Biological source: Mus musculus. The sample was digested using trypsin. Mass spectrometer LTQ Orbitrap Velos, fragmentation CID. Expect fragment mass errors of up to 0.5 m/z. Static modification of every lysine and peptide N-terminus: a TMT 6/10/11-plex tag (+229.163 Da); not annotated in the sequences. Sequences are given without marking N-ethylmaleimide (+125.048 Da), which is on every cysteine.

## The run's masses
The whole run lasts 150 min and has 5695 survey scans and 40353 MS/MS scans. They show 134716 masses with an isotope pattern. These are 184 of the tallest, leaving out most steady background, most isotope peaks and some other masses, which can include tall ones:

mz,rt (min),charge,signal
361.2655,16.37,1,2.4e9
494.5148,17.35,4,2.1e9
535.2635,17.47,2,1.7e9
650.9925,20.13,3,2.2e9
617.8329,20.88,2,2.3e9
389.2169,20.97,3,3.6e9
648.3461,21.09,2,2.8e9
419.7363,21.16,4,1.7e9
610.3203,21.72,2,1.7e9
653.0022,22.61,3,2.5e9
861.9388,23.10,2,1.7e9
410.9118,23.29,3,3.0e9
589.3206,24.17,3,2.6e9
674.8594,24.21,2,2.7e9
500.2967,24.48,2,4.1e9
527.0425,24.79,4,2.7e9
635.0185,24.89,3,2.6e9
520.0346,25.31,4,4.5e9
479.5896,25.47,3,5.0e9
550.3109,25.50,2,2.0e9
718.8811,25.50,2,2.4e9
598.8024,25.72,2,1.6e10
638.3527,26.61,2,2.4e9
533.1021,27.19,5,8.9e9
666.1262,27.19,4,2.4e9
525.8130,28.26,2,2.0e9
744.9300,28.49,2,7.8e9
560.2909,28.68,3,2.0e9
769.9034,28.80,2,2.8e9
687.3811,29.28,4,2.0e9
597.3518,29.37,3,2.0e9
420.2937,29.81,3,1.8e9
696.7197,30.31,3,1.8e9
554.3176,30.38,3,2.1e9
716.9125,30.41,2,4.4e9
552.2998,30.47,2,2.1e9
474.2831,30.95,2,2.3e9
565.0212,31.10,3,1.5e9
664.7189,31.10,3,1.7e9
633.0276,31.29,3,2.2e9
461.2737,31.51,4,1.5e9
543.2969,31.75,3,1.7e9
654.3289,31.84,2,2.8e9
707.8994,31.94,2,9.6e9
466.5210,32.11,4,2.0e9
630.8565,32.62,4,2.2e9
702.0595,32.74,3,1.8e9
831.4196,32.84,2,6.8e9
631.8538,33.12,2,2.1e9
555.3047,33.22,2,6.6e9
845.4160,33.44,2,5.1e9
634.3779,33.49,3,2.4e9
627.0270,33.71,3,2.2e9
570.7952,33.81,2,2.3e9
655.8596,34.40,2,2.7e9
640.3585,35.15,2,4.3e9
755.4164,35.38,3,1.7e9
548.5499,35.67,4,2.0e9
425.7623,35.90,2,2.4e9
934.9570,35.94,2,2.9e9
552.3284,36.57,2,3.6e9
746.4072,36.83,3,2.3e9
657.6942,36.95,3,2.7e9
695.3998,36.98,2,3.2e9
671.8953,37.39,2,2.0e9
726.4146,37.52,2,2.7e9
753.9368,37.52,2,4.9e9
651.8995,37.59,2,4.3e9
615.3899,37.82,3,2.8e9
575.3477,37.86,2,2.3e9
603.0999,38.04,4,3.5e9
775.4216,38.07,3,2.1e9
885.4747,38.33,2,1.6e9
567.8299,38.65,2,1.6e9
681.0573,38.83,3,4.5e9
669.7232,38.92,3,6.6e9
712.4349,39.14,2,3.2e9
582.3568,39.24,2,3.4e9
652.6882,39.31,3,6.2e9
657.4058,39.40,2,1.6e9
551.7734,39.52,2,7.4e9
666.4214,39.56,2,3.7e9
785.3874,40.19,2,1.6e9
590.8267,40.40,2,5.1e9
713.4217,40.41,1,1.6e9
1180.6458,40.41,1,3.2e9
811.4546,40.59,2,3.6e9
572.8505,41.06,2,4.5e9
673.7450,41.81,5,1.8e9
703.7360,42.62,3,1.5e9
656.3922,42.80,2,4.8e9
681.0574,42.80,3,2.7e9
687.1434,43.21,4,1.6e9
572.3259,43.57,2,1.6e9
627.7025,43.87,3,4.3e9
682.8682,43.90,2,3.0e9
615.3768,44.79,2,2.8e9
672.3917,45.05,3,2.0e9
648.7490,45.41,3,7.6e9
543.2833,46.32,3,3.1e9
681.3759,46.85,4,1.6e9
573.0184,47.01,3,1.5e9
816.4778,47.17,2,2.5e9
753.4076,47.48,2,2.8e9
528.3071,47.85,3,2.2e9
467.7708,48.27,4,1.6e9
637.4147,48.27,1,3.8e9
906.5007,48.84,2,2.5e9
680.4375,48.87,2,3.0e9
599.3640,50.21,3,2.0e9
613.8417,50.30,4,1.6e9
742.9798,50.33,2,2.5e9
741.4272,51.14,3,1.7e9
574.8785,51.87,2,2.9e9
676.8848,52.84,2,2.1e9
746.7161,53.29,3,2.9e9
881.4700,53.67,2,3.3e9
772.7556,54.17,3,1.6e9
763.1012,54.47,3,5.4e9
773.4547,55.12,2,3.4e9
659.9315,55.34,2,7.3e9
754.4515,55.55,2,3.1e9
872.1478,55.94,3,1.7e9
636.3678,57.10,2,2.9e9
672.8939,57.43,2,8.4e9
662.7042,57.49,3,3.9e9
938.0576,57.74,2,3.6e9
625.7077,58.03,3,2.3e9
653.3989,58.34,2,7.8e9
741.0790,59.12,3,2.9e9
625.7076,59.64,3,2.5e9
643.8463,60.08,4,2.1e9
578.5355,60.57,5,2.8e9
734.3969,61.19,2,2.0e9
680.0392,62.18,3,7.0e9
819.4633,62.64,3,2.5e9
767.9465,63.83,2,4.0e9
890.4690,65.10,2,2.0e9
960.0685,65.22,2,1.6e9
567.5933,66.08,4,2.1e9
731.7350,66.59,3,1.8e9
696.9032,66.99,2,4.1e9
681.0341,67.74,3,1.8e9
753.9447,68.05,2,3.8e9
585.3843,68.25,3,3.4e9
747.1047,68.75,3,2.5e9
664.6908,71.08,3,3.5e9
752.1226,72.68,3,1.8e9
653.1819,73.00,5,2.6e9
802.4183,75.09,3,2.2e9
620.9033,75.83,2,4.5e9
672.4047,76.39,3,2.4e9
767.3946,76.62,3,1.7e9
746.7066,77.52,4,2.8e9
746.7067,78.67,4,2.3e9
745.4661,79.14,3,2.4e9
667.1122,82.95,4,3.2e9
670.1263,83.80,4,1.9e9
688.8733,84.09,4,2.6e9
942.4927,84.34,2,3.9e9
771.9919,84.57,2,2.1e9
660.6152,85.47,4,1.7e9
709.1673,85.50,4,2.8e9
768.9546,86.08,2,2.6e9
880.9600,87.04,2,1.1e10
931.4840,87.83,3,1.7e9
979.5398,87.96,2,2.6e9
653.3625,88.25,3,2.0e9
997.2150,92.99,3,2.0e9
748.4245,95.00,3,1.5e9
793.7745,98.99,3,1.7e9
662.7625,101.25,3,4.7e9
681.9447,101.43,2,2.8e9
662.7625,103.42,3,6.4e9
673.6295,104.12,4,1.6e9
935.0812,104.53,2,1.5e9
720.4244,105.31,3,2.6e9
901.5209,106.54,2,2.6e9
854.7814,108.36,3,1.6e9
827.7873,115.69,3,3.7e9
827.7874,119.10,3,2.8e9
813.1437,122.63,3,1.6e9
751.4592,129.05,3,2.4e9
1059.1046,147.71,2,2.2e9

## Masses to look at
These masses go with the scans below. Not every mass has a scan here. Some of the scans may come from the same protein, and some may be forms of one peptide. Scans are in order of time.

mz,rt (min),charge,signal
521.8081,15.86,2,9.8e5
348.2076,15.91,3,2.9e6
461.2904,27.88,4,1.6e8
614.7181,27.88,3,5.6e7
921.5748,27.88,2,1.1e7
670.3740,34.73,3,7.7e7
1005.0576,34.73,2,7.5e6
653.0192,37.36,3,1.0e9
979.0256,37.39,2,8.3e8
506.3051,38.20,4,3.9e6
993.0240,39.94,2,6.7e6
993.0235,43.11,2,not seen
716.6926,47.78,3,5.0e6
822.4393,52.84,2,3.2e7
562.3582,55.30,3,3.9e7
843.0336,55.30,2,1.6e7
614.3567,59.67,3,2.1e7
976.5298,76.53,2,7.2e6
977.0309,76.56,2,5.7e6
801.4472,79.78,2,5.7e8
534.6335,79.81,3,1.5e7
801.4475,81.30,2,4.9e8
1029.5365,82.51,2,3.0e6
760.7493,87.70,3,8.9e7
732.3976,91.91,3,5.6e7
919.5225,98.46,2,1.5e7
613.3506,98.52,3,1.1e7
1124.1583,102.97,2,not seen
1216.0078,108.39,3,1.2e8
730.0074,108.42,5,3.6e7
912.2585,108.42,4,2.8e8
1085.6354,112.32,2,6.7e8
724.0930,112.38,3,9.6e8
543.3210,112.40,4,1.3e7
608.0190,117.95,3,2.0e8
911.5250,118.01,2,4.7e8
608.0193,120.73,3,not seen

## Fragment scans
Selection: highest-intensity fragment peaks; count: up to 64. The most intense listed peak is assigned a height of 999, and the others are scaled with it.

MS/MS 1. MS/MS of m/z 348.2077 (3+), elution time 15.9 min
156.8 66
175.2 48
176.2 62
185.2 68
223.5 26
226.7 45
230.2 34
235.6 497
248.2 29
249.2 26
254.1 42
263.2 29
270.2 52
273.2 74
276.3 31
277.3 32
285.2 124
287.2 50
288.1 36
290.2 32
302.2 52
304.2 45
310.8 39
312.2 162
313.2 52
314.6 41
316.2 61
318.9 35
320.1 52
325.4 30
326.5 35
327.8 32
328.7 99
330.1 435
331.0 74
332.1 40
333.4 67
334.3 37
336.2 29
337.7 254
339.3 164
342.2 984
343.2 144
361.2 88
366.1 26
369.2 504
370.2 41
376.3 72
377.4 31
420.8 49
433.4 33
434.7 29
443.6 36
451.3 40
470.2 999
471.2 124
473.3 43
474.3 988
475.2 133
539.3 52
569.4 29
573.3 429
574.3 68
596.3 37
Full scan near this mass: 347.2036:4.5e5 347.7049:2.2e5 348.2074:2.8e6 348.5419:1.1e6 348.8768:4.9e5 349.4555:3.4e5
Annotation: y1+ +R 175.2, y2+ +H 312.2, y3+ +G 369.2, y4+ +T 470.2, y4++ 235.6, y5+ +V 569.4, y5++ 285.2, b1+ +M 361.2, b2+ +I 474.3, b3+ +V 573.3, b4++ +T 337.7, b4-H2O++ 328.7, y3+ M+1 370.2, y4+ M+1 471.2, b2+ M+1 475.2, b3+ M+1 574.3
Proposed peptide: MIVTGHR
Reliability: 99%

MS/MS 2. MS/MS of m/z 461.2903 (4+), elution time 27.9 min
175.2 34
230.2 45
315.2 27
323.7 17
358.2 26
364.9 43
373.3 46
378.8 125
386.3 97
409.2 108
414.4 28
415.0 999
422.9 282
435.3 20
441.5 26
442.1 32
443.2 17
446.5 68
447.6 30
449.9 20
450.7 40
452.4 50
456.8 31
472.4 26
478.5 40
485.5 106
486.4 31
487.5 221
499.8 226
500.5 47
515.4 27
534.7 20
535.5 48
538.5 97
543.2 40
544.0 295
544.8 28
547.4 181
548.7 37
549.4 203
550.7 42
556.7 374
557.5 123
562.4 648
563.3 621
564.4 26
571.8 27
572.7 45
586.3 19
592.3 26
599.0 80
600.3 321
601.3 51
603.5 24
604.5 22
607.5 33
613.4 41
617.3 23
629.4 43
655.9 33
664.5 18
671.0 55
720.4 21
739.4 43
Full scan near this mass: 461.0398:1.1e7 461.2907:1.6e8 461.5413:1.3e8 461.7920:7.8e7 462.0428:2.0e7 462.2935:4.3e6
Annotation: y1+ +R 175.2, y5++ 422.9, y6++ +E 487.5, y7++ +L 544.0, y8+++ +R 415.0, b2+ +GV 386.3, b3+ +V 485.5, b4+ +D 600.3, b5++ +R 378.8, b7++ +LE 499.8, b8++ +V 549.4, b9++ +V 599.0, b11+++ +NK 556.7, b3+ M+1 486.4, b4+ M+1 601.3
Proposed peptide: GVVDRLEVVNKR
Reliability: 99%

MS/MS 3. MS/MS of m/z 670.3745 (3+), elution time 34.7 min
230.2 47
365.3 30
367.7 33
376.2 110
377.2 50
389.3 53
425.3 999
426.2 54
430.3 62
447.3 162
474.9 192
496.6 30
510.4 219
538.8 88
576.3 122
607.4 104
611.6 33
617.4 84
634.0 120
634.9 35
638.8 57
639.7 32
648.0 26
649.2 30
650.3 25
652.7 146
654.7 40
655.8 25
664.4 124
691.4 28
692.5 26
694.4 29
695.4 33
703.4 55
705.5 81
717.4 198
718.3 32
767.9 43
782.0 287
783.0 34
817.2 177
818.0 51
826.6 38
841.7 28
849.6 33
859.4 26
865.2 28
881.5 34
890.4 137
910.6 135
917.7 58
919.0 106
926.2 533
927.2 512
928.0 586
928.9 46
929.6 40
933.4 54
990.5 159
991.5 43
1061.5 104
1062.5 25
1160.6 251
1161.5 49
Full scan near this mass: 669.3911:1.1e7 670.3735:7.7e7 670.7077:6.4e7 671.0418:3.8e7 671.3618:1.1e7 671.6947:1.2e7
Annotation: y1+ +K 376.2, y2+ +A 447.3, y3+ +E 576.3, y4+ +E 705.5, y5+ +C 933.4, y6+ +G 990.5, y7+ +A 1061.5, y8+ +V 1160.6, y10++ +KD 817.2, b2++ +FK 367.7, b3+ +D 849.6, b3++ 425.3, b4++ +V 474.9, b5++ +A 510.4, b6++ +G 538.8, b7++ +C 652.7, b9++ +EE 782.0, y2-NH3+ 430.3, b8++ or b2-NH3+ 717.4, p-H2O+++ 664.4, y6+ M+1 991.5, y7+ M+1 1062.5, y8+ M+1 1161.5
Proposed peptide: FKDVAGCEEAK
Reliability: 99%

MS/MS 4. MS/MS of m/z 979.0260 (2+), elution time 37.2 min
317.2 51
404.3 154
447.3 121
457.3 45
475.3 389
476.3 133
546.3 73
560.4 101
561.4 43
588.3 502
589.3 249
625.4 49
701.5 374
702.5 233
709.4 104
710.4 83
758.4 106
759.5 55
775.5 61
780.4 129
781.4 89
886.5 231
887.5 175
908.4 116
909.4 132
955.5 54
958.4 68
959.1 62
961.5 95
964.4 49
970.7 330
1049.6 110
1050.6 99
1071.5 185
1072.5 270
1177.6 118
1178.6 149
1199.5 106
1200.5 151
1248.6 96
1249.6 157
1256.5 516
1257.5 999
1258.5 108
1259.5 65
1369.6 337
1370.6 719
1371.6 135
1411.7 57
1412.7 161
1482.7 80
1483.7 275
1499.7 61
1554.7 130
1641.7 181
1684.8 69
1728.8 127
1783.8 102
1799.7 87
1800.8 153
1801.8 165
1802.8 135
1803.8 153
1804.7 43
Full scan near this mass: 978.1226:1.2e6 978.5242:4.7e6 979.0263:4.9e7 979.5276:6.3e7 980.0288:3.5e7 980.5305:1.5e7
Annotation: y5+ 546.3, y6+ +Y 709.4, y7+ +A 780.4, y8+ +Q 908.4, y9+ +Y 1071.5, y10+ +Q 1199.5, y11+ +G 1256.5, y12+ +L 1369.6, y13+ +I 1482.7, b1+ +S 317.2, b2+ +S 404.3, b3+ +A 475.3, b4+ +I 588.3, b5+ +L 701.5, b6+ +G 758.4, b7+ +Q 886.5, b8+ +Y 1049.6, b9+ +Q 1177.6, b10+ +A 1248.6, b11+ +Y 1411.7, b3-H2O+ 457.3, a3+ 447.3, a4+ 560.4, b3+ M+1 476.3, b4+ M+1 589.3, b6+ M+1 759.5
Proposed peptide: SSAILGQYQAYSGQVR
Reliability: 99%

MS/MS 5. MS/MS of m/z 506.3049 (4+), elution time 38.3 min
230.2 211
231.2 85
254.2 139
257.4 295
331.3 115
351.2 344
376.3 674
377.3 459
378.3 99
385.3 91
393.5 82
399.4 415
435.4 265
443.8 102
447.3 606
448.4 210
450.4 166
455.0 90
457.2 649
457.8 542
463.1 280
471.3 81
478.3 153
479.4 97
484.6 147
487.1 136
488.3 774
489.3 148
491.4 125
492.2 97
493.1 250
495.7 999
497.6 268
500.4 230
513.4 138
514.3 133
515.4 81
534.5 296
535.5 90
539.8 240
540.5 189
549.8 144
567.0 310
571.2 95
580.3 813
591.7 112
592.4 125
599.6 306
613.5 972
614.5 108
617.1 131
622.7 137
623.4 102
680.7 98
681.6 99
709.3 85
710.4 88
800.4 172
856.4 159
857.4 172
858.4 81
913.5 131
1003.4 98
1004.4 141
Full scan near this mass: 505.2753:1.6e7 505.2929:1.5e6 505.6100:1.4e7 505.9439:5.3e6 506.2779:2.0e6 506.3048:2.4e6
Annotation: no ion series assigned
Proposed peptide: none found

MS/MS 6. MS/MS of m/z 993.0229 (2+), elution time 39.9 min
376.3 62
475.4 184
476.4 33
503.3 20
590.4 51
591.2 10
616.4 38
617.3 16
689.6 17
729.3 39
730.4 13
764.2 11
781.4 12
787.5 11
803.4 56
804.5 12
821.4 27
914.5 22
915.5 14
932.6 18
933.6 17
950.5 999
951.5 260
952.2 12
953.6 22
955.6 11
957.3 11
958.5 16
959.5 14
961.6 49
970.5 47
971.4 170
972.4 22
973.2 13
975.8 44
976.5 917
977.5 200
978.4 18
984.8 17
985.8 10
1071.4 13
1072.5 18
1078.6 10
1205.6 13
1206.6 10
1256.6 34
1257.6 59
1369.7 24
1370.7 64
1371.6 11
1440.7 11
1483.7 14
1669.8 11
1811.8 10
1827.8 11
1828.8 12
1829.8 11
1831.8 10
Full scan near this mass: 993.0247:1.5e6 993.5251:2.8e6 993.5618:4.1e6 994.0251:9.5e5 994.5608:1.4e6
Annotation: y11+ 1256.6, y12+ +L 1369.7, y15++ +SAI 821.4, b4+ 616.4, b5+ +L 729.3, b7+ +GQ 914.5, a3+ 475.4, b4+ M+1 617.3, b5+ M+1 730.4, b7+ M+1 915.5
Proposed peptide: S[+27.9949]SAILGQYQAYSGQVR
Reliability: 20%
Not ruled out: SS[+27.9949]AILGQYQAYSGQVR (20%)
The doubt is over which residue is modified.

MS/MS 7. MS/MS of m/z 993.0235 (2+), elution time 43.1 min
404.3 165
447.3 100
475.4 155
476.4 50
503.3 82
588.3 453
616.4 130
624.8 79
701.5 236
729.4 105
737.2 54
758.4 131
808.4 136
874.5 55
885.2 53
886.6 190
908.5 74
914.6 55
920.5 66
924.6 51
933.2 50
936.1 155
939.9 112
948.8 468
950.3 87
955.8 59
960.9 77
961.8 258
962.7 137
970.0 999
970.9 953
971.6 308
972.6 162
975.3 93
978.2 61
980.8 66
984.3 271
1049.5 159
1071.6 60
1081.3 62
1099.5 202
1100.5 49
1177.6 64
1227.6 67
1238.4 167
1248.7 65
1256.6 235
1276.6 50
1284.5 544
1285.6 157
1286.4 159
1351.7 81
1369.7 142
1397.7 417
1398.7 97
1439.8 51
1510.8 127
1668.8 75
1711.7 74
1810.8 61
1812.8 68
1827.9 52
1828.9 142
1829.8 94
Compared with scan 4, this peptide measures about 28.00 Da heavier. Shared peaks include that scan's b3+, b4+, b5+, b6+, b7+, b8+, b9+ and b10+. Moved by the same mass: that scan's y6+ to 737.2, y7+ to 808.4, y9+ to 1099.5, y10+ to 1227.6, y11+ to 1284.5.
Annotation: y6+ 737.2, y7+ +A 808.4, y9+ +YQ 1099.5, y10+ +Q 1227.6, y11+ +G 1284.5, y12+ +L 1397.7, y13+ +I 1510.8, y15+ +SA 1668.8, b2+ +SS 404.3, b3+ +A 475.4, b4+ +I 588.3, b5+ +L 701.5, b6+ +G 758.4, b7+ +Q 886.6, b8+ +Y 1049.5, b9+ +Q 1177.6, b10+ +A 1248.7, b14+ 1711.7, a3+ 447.3, p-H2O++ 984.3, b3+ M+1 476.4, y9+ M+1 1100.5, y11+ M+1 1285.6, y12+ M+1 1398.7
Proposed peptide: SSAILGQYQAYS[+27.9949]GQVR
Reliability: 70%

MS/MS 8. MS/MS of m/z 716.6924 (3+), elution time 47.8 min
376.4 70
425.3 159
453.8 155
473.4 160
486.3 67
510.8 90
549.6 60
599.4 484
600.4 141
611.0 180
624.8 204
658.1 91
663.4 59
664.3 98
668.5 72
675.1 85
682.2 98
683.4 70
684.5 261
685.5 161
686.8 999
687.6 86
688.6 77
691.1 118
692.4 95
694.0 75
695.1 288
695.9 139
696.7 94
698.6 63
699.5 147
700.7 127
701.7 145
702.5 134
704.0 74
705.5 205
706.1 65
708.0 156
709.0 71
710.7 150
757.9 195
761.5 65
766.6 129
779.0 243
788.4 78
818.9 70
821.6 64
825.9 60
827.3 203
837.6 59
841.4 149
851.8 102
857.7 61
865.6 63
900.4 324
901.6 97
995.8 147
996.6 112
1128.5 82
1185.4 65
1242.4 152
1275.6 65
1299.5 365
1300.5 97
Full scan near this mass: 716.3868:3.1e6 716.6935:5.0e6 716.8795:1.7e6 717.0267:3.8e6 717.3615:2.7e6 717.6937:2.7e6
Annotation: y7+ 900.4, y8+ +C 1128.5, y9+ +G 1185.4, y10+ +G 1242.4, y11+ +G 1299.5, b3+ +AQG 486.3, b4+ +L 599.4, b6++ +LH 425.3, b7++ +G 453.8, b9++ +GG 510.8, b10++ +C 624.8, b8-H2O++ 473.4, b11-H2O++ 664.3, a6+ 821.6, b4+ M+1 600.4, y7+ M+1 901.6, y11+ M+1 1300.5
Proposed peptide: AQGLLHGGGCPCEGTLR
Reliability: 99%

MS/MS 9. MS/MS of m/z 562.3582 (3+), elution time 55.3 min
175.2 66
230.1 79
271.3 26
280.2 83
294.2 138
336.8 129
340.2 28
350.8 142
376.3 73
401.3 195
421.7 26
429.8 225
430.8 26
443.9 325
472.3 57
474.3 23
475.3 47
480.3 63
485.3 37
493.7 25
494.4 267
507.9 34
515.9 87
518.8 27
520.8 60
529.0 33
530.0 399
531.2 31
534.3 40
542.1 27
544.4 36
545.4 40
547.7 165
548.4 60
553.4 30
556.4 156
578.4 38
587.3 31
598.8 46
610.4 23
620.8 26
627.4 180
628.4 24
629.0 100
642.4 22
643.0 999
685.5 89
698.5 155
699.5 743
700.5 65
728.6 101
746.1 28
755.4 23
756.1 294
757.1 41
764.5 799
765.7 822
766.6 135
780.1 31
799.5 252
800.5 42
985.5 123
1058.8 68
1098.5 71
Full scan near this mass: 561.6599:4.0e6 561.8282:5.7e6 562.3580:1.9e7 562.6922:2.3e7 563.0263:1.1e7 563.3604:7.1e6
Annotation: y1+ +R 175.2, y3+ +LL 401.3, y5+ +PE 627.4, y6+ +A 698.5, y7+ +T 799.5, y8+ +W 985.5, y9+ +L 1098.5, b1+ +K 587.3, b1++ 294.2, b2++ +L 350.8, b3++ +W 443.9, b4++ +T 494.4, b5+ +A 1058.8, b5++ 530.0, b6++ +P 578.4, b7++ +E 643.0, b8++ +L 699.5, b9++ +L 756.1, y2-NH3+ 271.3, p-H2O+++ 556.4, y5+ M+1 628.4, y7+ M+1 800.5
Proposed peptide: KLWTAPELLR
Reliability: 99%

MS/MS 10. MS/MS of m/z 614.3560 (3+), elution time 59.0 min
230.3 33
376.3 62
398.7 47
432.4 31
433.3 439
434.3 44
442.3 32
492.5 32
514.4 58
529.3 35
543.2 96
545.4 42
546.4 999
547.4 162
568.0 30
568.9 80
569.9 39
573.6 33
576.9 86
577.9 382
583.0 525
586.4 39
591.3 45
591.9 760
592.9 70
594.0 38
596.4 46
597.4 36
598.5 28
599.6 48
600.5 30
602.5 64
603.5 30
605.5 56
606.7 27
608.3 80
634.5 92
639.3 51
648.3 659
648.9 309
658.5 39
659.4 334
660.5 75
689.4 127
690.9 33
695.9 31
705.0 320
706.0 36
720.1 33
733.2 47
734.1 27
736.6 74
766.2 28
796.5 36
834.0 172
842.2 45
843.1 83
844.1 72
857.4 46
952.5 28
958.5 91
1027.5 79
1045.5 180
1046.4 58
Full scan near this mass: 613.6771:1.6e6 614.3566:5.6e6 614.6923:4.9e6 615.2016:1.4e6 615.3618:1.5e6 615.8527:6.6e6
Annotation: y1+ +K 376.3, y2+ +G 433.3, y3+ +I 546.4, y4+ +I 659.4, y5+ +H 796.5, y6++ +S 442.3, y9++ +PAT 576.9, b3+ +SWW 689.4, b5+ +PA 857.4, b6+ +T 958.5, b7+ +S 1045.5, b8++ +H 591.9, b9++ +I 648.3, b10++ +I 705.0, y3-NH3+ 529.3, b8-H2O++ 583.0, y2+ M+1 434.3, y3+ M+1 547.4, y4+ M+1 660.5, b7+ M+1 1046.4
Proposed peptide: SWWPATSHIIGK
Reliability: 99%

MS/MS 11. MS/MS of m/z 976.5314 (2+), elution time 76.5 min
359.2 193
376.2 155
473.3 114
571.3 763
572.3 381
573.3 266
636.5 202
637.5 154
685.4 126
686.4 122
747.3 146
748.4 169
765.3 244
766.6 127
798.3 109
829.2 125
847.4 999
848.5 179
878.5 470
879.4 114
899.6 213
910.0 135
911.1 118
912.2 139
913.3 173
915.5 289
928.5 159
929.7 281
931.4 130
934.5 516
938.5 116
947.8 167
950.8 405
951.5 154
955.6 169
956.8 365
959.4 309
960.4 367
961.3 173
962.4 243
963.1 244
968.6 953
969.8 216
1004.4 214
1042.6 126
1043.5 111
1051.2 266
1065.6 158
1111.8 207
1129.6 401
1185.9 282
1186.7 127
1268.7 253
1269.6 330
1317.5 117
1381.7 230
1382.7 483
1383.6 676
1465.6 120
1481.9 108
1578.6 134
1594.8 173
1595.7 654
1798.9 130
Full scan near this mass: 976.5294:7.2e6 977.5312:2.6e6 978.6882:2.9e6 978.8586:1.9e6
Annotation: y1+ +K 376.2, y3+ +FL 636.5, y5+ +LE 878.5, y9+ 1381.7, b1+ +E 359.2, b3+ +PD 571.3, b4+ +N 685.4, y4-NH3+ 748.4, y4+ or b5-NH3+ 765.3, b3+ M+1 572.3, y5+ M+1 879.4
Proposed peptide: EPDNPEYLEFLK
Reliability: 90%

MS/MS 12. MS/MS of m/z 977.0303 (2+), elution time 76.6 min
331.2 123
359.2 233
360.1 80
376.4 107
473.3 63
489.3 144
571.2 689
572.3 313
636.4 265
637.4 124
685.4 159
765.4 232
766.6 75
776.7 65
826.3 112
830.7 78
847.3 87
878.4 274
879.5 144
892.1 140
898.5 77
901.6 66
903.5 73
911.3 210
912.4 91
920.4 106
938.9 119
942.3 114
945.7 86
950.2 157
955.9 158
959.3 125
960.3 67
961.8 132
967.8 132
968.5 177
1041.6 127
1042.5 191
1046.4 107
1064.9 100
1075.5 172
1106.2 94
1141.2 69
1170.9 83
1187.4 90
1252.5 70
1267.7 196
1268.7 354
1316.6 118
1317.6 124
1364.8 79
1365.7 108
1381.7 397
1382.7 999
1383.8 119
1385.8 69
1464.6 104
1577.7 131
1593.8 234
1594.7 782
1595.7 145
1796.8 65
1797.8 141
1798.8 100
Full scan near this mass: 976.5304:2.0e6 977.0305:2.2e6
Annotation: y1+ +K 376.4, y2+ +L 489.3, y3+ +F 636.4, y4+ +E 765.4, y5+ +L 878.4, y6+ +Y 1041.6, y8+ +PE 1267.7, y9+ +N 1381.7, y11+ +PD 1593.8, b1+ +E 359.2, b3+ +PD 571.2, b4+ +N 685.4, b6+ +PE 911.3, b8+ +YL 1187.4, b9+ +E 1316.6, y9-NH3+ 1364.8, a1+ 331.2, p-NH3++ 968.5, b1+ M+1 360.1, b3+ M+1 572.3, y3+ M+1 637.4, y4+ M+1 766.6, y5+ M+1 879.5, b6+ M+1 912.4
Proposed peptide: EPDNPEYLEFLK at M+1
Reliability: 95%

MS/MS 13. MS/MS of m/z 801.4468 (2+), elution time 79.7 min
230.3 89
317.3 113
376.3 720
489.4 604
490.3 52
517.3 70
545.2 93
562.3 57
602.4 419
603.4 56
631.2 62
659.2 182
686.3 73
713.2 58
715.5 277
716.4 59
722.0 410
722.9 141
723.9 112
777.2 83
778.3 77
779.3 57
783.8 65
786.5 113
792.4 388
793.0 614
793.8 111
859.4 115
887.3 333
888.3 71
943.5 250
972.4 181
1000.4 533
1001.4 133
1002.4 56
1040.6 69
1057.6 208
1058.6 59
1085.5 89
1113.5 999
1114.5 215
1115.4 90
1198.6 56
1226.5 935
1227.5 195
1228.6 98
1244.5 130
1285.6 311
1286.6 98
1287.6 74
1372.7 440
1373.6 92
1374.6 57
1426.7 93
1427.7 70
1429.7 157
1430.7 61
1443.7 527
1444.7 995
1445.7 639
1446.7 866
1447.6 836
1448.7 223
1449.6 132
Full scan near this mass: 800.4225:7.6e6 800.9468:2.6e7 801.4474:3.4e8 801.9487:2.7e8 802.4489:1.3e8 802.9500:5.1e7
Annotation: y1+ +K 376.3, y2+ +L 489.4, y3+ +L 602.4, y4+ +L 715.5, y5+ +C 943.5, y6+ +N 1057.6, y7+ +C 1285.6, b1+ +S 317.3, b2+ +C 545.2, b3+ +N 659.2, b4+ +C 887.3, b5+ +L 1000.4, b6+ +L 1113.5, b7+ +L 1226.5, y6-NH3+ 1040.6, a2+ 517.3, a3+ 631.2, a4+ 859.4, a5+ 972.4, a6+ 1085.5, a7+ 1198.6, p-H2O++ 792.4, y2+ M+1 490.3, y3+ M+1 603.4, y4+ M+1 716.4, b4+ M+1 888.3, b5+ M+1 1001.4, y6+ M+1 1058.6, b6+ M+1 1114.5, b7+ M+1 1227.5, y7+ M+1 1286.6
Proposed peptide: SCNCLLLK
Reliability: 99%

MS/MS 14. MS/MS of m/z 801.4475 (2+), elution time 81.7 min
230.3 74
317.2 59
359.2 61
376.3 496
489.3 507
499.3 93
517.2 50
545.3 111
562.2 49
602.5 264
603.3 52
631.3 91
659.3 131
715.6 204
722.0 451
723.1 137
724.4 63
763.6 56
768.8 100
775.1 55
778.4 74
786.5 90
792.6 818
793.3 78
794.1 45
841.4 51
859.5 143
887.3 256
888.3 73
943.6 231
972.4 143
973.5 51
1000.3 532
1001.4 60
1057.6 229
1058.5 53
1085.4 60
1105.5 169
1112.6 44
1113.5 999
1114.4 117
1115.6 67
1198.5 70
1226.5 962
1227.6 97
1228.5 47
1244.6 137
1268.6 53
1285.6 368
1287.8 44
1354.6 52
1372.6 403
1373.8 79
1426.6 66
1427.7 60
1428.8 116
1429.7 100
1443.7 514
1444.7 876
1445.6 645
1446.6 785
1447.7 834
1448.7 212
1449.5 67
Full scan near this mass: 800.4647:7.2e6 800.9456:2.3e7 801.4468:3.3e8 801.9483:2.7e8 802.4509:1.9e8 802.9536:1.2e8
The same precursor as scan 13, but 2 min later. Shared peaks include that scan's b7+, y1+, y2+, y3+, y4+, y5+, y6+ and y7+.
Annotation: y1+ +K 376.3, y2+ +L 489.3, y3+ +L 602.5, y4+ +L 715.6, y5+ +C 943.6, y6+ +N 1057.6, y7+ +C 1285.6, b1+ +S 317.2, b2+ +C 545.3, b3+ +N 659.3, b4+ +C 887.3, b5+ +L 1000.3, b6+ +L 1113.5, b7+ +L 1226.5, y1-NH3+ 359.2, y7-NH3+ 1268.6, a2+ 517.2, a3+ 631.3, a5+ 972.4, a6+ 1085.4, a7+ 1198.5, p-H2O++ 792.6, y3+ M+1 603.3, b4+ M+1 888.3, b5+ M+1 1001.4, y6+ M+1 1058.5, b6+ M+1 1114.4, b7+ M+1 1227.6
Proposed peptide: SCNCLLLK
Reliability: 99%

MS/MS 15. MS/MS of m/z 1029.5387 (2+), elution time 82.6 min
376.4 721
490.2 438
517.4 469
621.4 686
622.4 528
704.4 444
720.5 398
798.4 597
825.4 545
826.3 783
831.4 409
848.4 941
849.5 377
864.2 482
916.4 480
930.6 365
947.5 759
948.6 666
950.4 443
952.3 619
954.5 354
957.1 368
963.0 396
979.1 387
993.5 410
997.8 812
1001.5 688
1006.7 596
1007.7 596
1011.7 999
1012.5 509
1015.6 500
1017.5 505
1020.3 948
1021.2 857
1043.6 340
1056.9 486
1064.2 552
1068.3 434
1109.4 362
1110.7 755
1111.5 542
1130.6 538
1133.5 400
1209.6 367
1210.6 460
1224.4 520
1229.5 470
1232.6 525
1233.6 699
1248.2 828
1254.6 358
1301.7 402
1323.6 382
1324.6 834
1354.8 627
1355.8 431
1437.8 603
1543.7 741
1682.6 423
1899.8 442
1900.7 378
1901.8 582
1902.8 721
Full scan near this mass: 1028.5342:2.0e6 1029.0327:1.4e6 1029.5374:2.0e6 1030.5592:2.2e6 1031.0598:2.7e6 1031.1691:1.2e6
Annotation: y1+ +K 376.4, y4+ +AQE 704.4, y8+ 1110.7, y9+ +V 1209.6, y10+ +N[+0.9840] 1324.6, y11+ +I 1437.8, b2+ +ME 490.2, b3+ +M 621.4, b10+ 1354.8, b6-H2O+ 930.6, p-H2O++ 1020.3, y8+ M+1 1111.5, b10+ M+1 1355.8
Proposed peptide: MEMIN[+0.9840]VSGYVAQEK
Reliability: 75%

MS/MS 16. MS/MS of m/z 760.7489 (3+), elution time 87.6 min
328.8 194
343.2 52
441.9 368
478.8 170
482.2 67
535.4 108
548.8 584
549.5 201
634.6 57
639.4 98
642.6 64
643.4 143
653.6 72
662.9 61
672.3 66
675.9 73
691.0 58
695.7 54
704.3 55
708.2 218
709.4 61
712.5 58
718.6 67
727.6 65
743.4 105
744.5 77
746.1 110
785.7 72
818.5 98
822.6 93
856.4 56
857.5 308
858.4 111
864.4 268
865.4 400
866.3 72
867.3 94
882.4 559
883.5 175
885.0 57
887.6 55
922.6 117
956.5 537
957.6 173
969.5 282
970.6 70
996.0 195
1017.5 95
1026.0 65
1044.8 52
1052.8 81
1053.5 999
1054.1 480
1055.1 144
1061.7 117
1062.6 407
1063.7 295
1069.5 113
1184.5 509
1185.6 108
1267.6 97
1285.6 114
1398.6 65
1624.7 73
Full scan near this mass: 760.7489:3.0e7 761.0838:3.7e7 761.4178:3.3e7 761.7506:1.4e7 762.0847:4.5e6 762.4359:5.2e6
Annotation: y5++ 328.8, y7+ +PE 882.4, y7++ 441.9, y9++ +TI 548.8, y11++ +ID 662.9, y12++ +V 712.5, y16++ 969.5, b1+ +I 343.2, b3+ +CT 672.3, b4+ +A 743.4, b5+ +N 857.5, b6+ +V 956.5, b6++ 478.8, b7+ +I 1069.5, b7++ 535.4, b8+ +D 1184.5, b9+ +T 1285.6, b9++ 643.4, b10+ +I 1398.6, b12+ +PE 1624.7, b15++ +PLR 996.0, b16++ +D 1053.5, y5-NH3+ 639.4, y7-H2O+ 864.4, y7-NH3+ 865.4, b9-H2O+ 1267.6, b9-H2O++ 634.6, b10-H2O++ 691.0, b5+ M+1 858.4, y7-NH3+ M+1 866.3, y7+ M+1 883.5, b6+ M+1 957.6, b8+ M+1 1185.6
Proposed peptide: ICTANVIDTIPEPLRDR
Reliability: 99%

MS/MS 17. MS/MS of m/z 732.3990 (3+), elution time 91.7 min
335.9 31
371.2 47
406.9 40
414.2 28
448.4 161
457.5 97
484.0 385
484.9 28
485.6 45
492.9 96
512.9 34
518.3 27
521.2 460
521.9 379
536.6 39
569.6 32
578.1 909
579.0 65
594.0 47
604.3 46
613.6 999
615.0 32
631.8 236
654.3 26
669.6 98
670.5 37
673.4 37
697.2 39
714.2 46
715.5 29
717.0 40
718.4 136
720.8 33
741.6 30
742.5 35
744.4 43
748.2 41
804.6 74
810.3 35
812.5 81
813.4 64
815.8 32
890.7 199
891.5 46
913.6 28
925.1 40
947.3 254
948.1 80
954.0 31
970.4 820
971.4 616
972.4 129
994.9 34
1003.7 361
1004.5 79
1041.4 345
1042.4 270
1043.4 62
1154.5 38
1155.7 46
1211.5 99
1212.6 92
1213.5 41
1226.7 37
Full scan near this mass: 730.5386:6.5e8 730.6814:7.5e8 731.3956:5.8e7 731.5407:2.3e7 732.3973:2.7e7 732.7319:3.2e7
Annotation: y3+ +CDR 518.3, y7+ 970.4, y8+ +A 1041.4, y10+ +GL 1211.5, b6+ 812.5, b7+ +T 913.6, b7++ 457.5, b8++ +A 492.9, b9++ +G 521.2, b11++ +LA 613.6, b13++ +PI 718.4, b10++ or y9++ 578.1, y7+ M+1 971.4, y8+ M+1 1042.4, y10+ M+1 1212.6
Proposed peptide: IQQAAATAGLAPIELCDR
Reliability: 99%

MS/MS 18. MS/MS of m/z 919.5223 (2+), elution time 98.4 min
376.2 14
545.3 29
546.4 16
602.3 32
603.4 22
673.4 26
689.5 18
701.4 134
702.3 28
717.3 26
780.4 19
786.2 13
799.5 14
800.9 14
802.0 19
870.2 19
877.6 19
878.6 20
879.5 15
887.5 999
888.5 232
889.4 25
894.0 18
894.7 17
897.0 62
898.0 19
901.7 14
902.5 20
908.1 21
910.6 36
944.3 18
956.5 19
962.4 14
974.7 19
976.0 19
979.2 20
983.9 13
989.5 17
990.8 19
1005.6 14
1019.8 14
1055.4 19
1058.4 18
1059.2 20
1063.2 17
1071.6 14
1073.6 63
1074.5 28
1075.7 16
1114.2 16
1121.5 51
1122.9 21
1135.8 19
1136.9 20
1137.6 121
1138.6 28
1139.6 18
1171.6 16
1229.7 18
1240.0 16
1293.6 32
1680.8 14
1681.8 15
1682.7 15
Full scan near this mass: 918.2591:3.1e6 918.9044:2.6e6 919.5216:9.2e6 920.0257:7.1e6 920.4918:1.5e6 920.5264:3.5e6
Annotation: y8+ 1137.6, y10+ +GV 1293.6, b2+ +WE 545.3, b3+ +G 602.3, b4+ +V 701.4, a4+ 673.4, p-H2O++ 910.6, b4+ M+1 702.3, y8+ M+1 1138.6
Proposed peptide: WEGVPFILM[+15.9949]SGK
Reliability: 90%

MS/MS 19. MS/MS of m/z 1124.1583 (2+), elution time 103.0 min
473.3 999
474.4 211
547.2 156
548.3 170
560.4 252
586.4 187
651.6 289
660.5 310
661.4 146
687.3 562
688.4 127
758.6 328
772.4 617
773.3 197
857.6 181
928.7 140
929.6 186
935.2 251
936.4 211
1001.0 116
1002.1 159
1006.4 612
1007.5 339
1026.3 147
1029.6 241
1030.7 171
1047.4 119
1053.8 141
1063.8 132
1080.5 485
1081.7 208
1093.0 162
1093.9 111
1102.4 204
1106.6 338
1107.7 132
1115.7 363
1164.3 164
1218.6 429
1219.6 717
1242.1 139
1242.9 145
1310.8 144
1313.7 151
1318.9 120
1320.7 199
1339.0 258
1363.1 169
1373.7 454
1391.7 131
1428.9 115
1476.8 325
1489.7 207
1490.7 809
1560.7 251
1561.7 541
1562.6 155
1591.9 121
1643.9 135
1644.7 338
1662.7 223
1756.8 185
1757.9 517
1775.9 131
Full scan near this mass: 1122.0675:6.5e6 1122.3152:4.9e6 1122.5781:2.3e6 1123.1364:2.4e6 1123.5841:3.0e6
Annotation: y2+ +PK 473.3, y3+ +L 586.4, y4+ +T 687.3, y5+ +A 758.6, y6+ +V 857.6, y7+ +A 928.7, y8+ +T 1029.6, b5+ 772.4, b6+ +Y 935.2, b7+ +A 1006.4, b9+ +LV 1218.6, b12+ +TAV 1489.7, b13+ +A 1560.7, b11-NH3+ 1373.7, b14-H2O+ 1643.9, b15-H2O+ 1756.8, y2+ M+1 474.4, y4+ M+1 688.4, b5+ M+1 773.3, b7+ M+1 1007.5, y8+ M+1 1030.7
Proposed peptide: VQAEDYALVTAVATLPK
Reliability: 99%

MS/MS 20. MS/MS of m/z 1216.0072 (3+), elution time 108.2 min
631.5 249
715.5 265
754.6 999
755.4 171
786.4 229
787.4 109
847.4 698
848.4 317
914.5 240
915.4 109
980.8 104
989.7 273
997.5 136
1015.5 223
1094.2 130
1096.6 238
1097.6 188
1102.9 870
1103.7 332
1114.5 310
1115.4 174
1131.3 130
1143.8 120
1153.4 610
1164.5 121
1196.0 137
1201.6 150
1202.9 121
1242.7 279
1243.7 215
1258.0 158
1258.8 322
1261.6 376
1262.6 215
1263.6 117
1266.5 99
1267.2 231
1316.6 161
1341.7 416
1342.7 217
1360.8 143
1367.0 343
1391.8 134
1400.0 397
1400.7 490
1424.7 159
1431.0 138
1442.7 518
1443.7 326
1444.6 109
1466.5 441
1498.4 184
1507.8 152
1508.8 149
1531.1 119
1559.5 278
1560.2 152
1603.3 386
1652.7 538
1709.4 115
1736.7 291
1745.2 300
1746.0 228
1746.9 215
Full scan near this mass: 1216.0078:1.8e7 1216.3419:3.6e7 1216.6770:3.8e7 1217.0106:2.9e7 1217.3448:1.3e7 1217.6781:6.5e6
Annotation: y7+ 847.4, y9+ +GK 1261.6, y9++ 631.5, y10+ +V 1360.8, y11+ +F 1507.8, y11++ 754.6, y15++ 989.7, y17++ +PE 1102.9, y18++ +T 1153.4, y19++ +V 1202.9, y20++ +Q 1267.2, y21++ +V 1316.6, y22++ +T 1367.0, y23++ +Q 1431.0, y24++ +A 1466.5, y25++ +E 1531.1, y26++ +G 1559.5, y27++ +S 1603.3, y28++ +V 1652.7, b5+ 715.5, b6+ +A 786.4, b7+ +Q 914.5, b8+ +T 1015.5, b9+ +V 1114.5, b10+ +Q 1242.7, b11+ +V 1341.7, b12+ +T 1442.7, b19++ 1143.8, b22++ +VGK 1400.7, b24++ +PV 1498.4, b28++ 1736.7, b8-H2O+ 997.5, b12-H2O+ 1424.7, b6+ M+1 787.4, y7+ M+1 848.4, b7+ M+1 915.4, b9+ M+1 1115.4, y9+ M+1 1262.6, b12+ M+1 1443.7, y11+ M+1 1508.8
Proposed peptide: IVSGEAQTVQVTPENLQDFVGKPVFTVER
Reliability: 99%

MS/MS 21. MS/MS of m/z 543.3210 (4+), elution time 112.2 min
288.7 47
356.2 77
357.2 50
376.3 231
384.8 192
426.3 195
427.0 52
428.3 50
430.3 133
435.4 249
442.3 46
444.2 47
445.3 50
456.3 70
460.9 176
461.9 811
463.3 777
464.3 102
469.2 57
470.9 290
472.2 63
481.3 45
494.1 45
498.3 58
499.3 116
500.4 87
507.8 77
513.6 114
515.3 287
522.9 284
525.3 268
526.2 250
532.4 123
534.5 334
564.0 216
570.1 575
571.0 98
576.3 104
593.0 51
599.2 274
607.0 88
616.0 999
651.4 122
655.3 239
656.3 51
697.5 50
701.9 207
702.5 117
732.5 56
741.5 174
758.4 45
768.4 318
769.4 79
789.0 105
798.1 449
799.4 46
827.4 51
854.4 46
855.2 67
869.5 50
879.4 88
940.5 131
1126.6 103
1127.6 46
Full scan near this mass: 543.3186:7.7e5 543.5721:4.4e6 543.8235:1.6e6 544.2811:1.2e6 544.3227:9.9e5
Annotation: y1+ +K 376.3, y2+ +S 463.3, y3+ +I 576.3, y3++ 288.7, y7++ 522.9, y8++ +W 616.0, y9++ +A 651.4, y10++ +T 701.9, y11++ +I 758.4, b4+ 655.3, b5+ +I 768.4, b5++ 384.8, b6+ +T 869.5, b6++ 435.4, b7+ +A 940.5, b7++ 470.9, b8+ +W 1126.6, b8++ 564.0, b11++ +PEE 741.5, b12++ +L 798.1, y8-H2O++ 607.0, b3-NH3+ 525.3, b7-H2O++ 461.9, b11-H2O++ 732.5, b12-H2O++ 789.0, y2+ M+1 464.3, b4+ M+1 656.3, b5+ M+1 769.4, b8+ M+1 1127.6
Proposed peptide: QSPLITAWPEELISK
Reliability: 99%

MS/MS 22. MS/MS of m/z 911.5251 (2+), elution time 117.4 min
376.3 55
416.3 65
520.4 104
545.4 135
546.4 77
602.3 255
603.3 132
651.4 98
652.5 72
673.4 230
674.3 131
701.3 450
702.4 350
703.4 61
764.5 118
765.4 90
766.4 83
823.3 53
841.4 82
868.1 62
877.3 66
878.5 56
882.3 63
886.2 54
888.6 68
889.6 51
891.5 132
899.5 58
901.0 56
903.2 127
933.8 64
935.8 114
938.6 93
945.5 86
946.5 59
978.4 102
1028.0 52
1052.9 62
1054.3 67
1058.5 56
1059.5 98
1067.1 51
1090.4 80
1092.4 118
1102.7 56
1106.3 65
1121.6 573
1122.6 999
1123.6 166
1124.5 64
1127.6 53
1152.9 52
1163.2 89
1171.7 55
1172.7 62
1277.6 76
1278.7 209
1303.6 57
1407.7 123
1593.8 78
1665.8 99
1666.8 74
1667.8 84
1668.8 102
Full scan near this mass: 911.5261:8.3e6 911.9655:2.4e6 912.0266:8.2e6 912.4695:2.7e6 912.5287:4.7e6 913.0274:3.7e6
Against scan 18, the neutral mass is about 15.99 Da lighter. Shared peaks include that scan's b2+, b3+ and b4+. Moved by the same mass: scan 18's y8+ to 1121.6, y10+ to 1277.6.
Annotation: y1+ +K 376.3, y3+ +SG 520.4, y4+ +M 651.4, y5+ +L 764.5, y8+ +PFI 1121.6, y10+ +GV 1277.6, b2+ +WE 545.4, b3+ +G 602.3, b4+ +V 701.3, b6+ +PF 945.5, b7+ +I 1058.5, b8+ +L 1171.7, a4+ 673.4, b3+ M+1 603.3, b6+ M+1 946.5
Proposed peptide: WEGVPFILMSGK
Reliability: 99%

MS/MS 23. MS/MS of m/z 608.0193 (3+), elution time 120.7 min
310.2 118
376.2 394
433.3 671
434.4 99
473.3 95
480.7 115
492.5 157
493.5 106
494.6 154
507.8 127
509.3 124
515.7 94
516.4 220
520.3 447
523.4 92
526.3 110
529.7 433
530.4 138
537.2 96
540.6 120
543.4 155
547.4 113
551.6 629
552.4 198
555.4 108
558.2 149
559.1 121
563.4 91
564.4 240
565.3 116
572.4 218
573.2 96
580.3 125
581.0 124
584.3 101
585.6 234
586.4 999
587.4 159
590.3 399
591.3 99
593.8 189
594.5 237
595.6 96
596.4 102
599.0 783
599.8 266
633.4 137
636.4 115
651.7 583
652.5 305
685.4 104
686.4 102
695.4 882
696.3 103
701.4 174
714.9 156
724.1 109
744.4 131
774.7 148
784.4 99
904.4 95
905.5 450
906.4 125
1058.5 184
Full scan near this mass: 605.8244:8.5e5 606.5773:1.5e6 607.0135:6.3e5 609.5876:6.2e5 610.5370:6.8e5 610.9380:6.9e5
Same neutral mass as scan 22, in a different charge state, but 3 min later. Shared peaks include that scan's b4+, y1+ and y3+.
Annotation: y1+ +K 376.2, y2+ +G 433.3, y3+ +S 520.3, b4+ 701.4, b6++ +PF 473.3, b7++ +I 529.7, b8++ +L 586.4, b9++ +M 651.7, b10++ +S 695.4, b11++ +G 724.1, b3-H2O+ 584.3, y2+ M+1 434.4
Proposed peptide: WEGVPFILMSGK
Reliability: 99%

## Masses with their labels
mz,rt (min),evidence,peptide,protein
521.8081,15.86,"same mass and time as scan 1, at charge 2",MIVTGHR,Lonp1
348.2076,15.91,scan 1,MIVTGHR,Lonp1
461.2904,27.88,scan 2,GVVDRLEVVNKR,Afg3l2
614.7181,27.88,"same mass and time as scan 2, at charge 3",GVVDRLEVVNKR,Afg3l2
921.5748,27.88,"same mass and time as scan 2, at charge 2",GVVDRLEVVNKR,Afg3l2
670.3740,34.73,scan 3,FKDVAGCEEAK,Afg3l2
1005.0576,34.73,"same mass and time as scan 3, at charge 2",FKDVAGCEEAK,Afg3l2
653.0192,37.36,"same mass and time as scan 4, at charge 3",SSAILGQYQAYSGQVR,H6pd
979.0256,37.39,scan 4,SSAILGQYQAYSGQVR,H6pd
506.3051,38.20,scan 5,unknown,-
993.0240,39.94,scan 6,S[+27.9949]SAILGQYQAYSGQVR (only a guess),"H6pd, if the peptide is right"
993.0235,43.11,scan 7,SSAILGQYQAYS[+27.9949]GQVR (uncertain),"H6pd, if the peptide is right"
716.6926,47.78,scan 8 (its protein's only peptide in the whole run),AQGLLHGGGCPCEGTLR,Cyp26b1 (rests on one peptide)
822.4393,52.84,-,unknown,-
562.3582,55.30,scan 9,KLWTAPELLR,Npr1
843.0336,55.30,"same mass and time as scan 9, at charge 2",KLWTAPELLR,Npr1
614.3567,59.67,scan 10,SWWPATSHIIGK,Mars2
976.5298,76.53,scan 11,EPDNPEYLEFLK,Npr1
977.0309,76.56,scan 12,EPDNPEYLEFLK at M+1,Npr1
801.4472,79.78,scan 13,SCNCLLLK,Eno1
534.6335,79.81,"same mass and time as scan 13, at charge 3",SCNCLLLK,Eno1
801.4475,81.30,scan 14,SCNCLLLK,Eno1
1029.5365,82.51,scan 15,MEMIN[+0.9840]VSGYVAQEK (uncertain),"Lonp1, if the peptide is right"
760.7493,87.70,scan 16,ICTANVIDTIPEPLRDR,Lonp1
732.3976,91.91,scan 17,IQQAAATAGLAPIELCDR,Mars2
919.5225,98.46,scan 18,WEGVPFILM[+15.9949]SGK,H6pd
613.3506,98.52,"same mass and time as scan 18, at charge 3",WEGVPFILM[+15.9949]SGK,H6pd
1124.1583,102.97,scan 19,VQAEDYALVTAVATLPK,Mars2
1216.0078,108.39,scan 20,IVSGEAQTVQVTPENLQDFVGKPVFTVER,Lonp1
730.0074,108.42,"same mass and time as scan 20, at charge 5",IVSGEAQTVQVTPENLQDFVGKPVFTVER,Lonp1
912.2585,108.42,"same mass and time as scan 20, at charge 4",IVSGEAQTVQVTPENLQDFVGKPVFTVER,Lonp1
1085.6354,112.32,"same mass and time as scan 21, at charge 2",QSPLITAWPEELISK,H6pd
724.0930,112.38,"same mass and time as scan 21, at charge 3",QSPLITAWPEELISK,H6pd
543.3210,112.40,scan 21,QSPLITAWPEELISK,H6pd
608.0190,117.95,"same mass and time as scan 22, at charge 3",WEGVPFILMSGK,H6pd
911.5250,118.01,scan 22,WEGVPFILMSGK,H6pd
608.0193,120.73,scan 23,WEGVPFILMSGK,H6pd

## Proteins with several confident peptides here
- Scans 1, 16 and 20: 3 peptides of Lon protease homolog, mitochondrial (Lonp1, Q8CGK3). These scans cover residues 194-200, 625-641 and 716-744 of its 949 residues. Scan 15 may belong here too.
- Scans 2 and 3: 2 peptides of Mitochondrial inner membrane m-AAA protease component AFG3L2 (Afg3l2, Q8JZQ2). These scans cover residues 182-193 and 306-316 of its 802 residues.
- Scans 4, 18, 21, 22 and 23: 3 peptides of GDH/6PGL endoplasmic bifunctional protein (H6pd, Q8CFX1). These scans cover residues 303-318, 346-357 and 550-564 of its 789 residues. Scans 6 and 7 may belong here too.
- Scans 9, 11 and 12: 2 peptides of Atrial natriuretic peptide receptor 1 (Npr1, P18293). These scans cover residues 312-323 and 695-704 of its 1057 residues.
- Scans 10, 17 and 19: 3 peptides of Methionine--tRNA ligase, mitochondrial (Mars2, Q499X9). These scans cover residues 92-109, 292-303 and 435-451 of its 586 residues.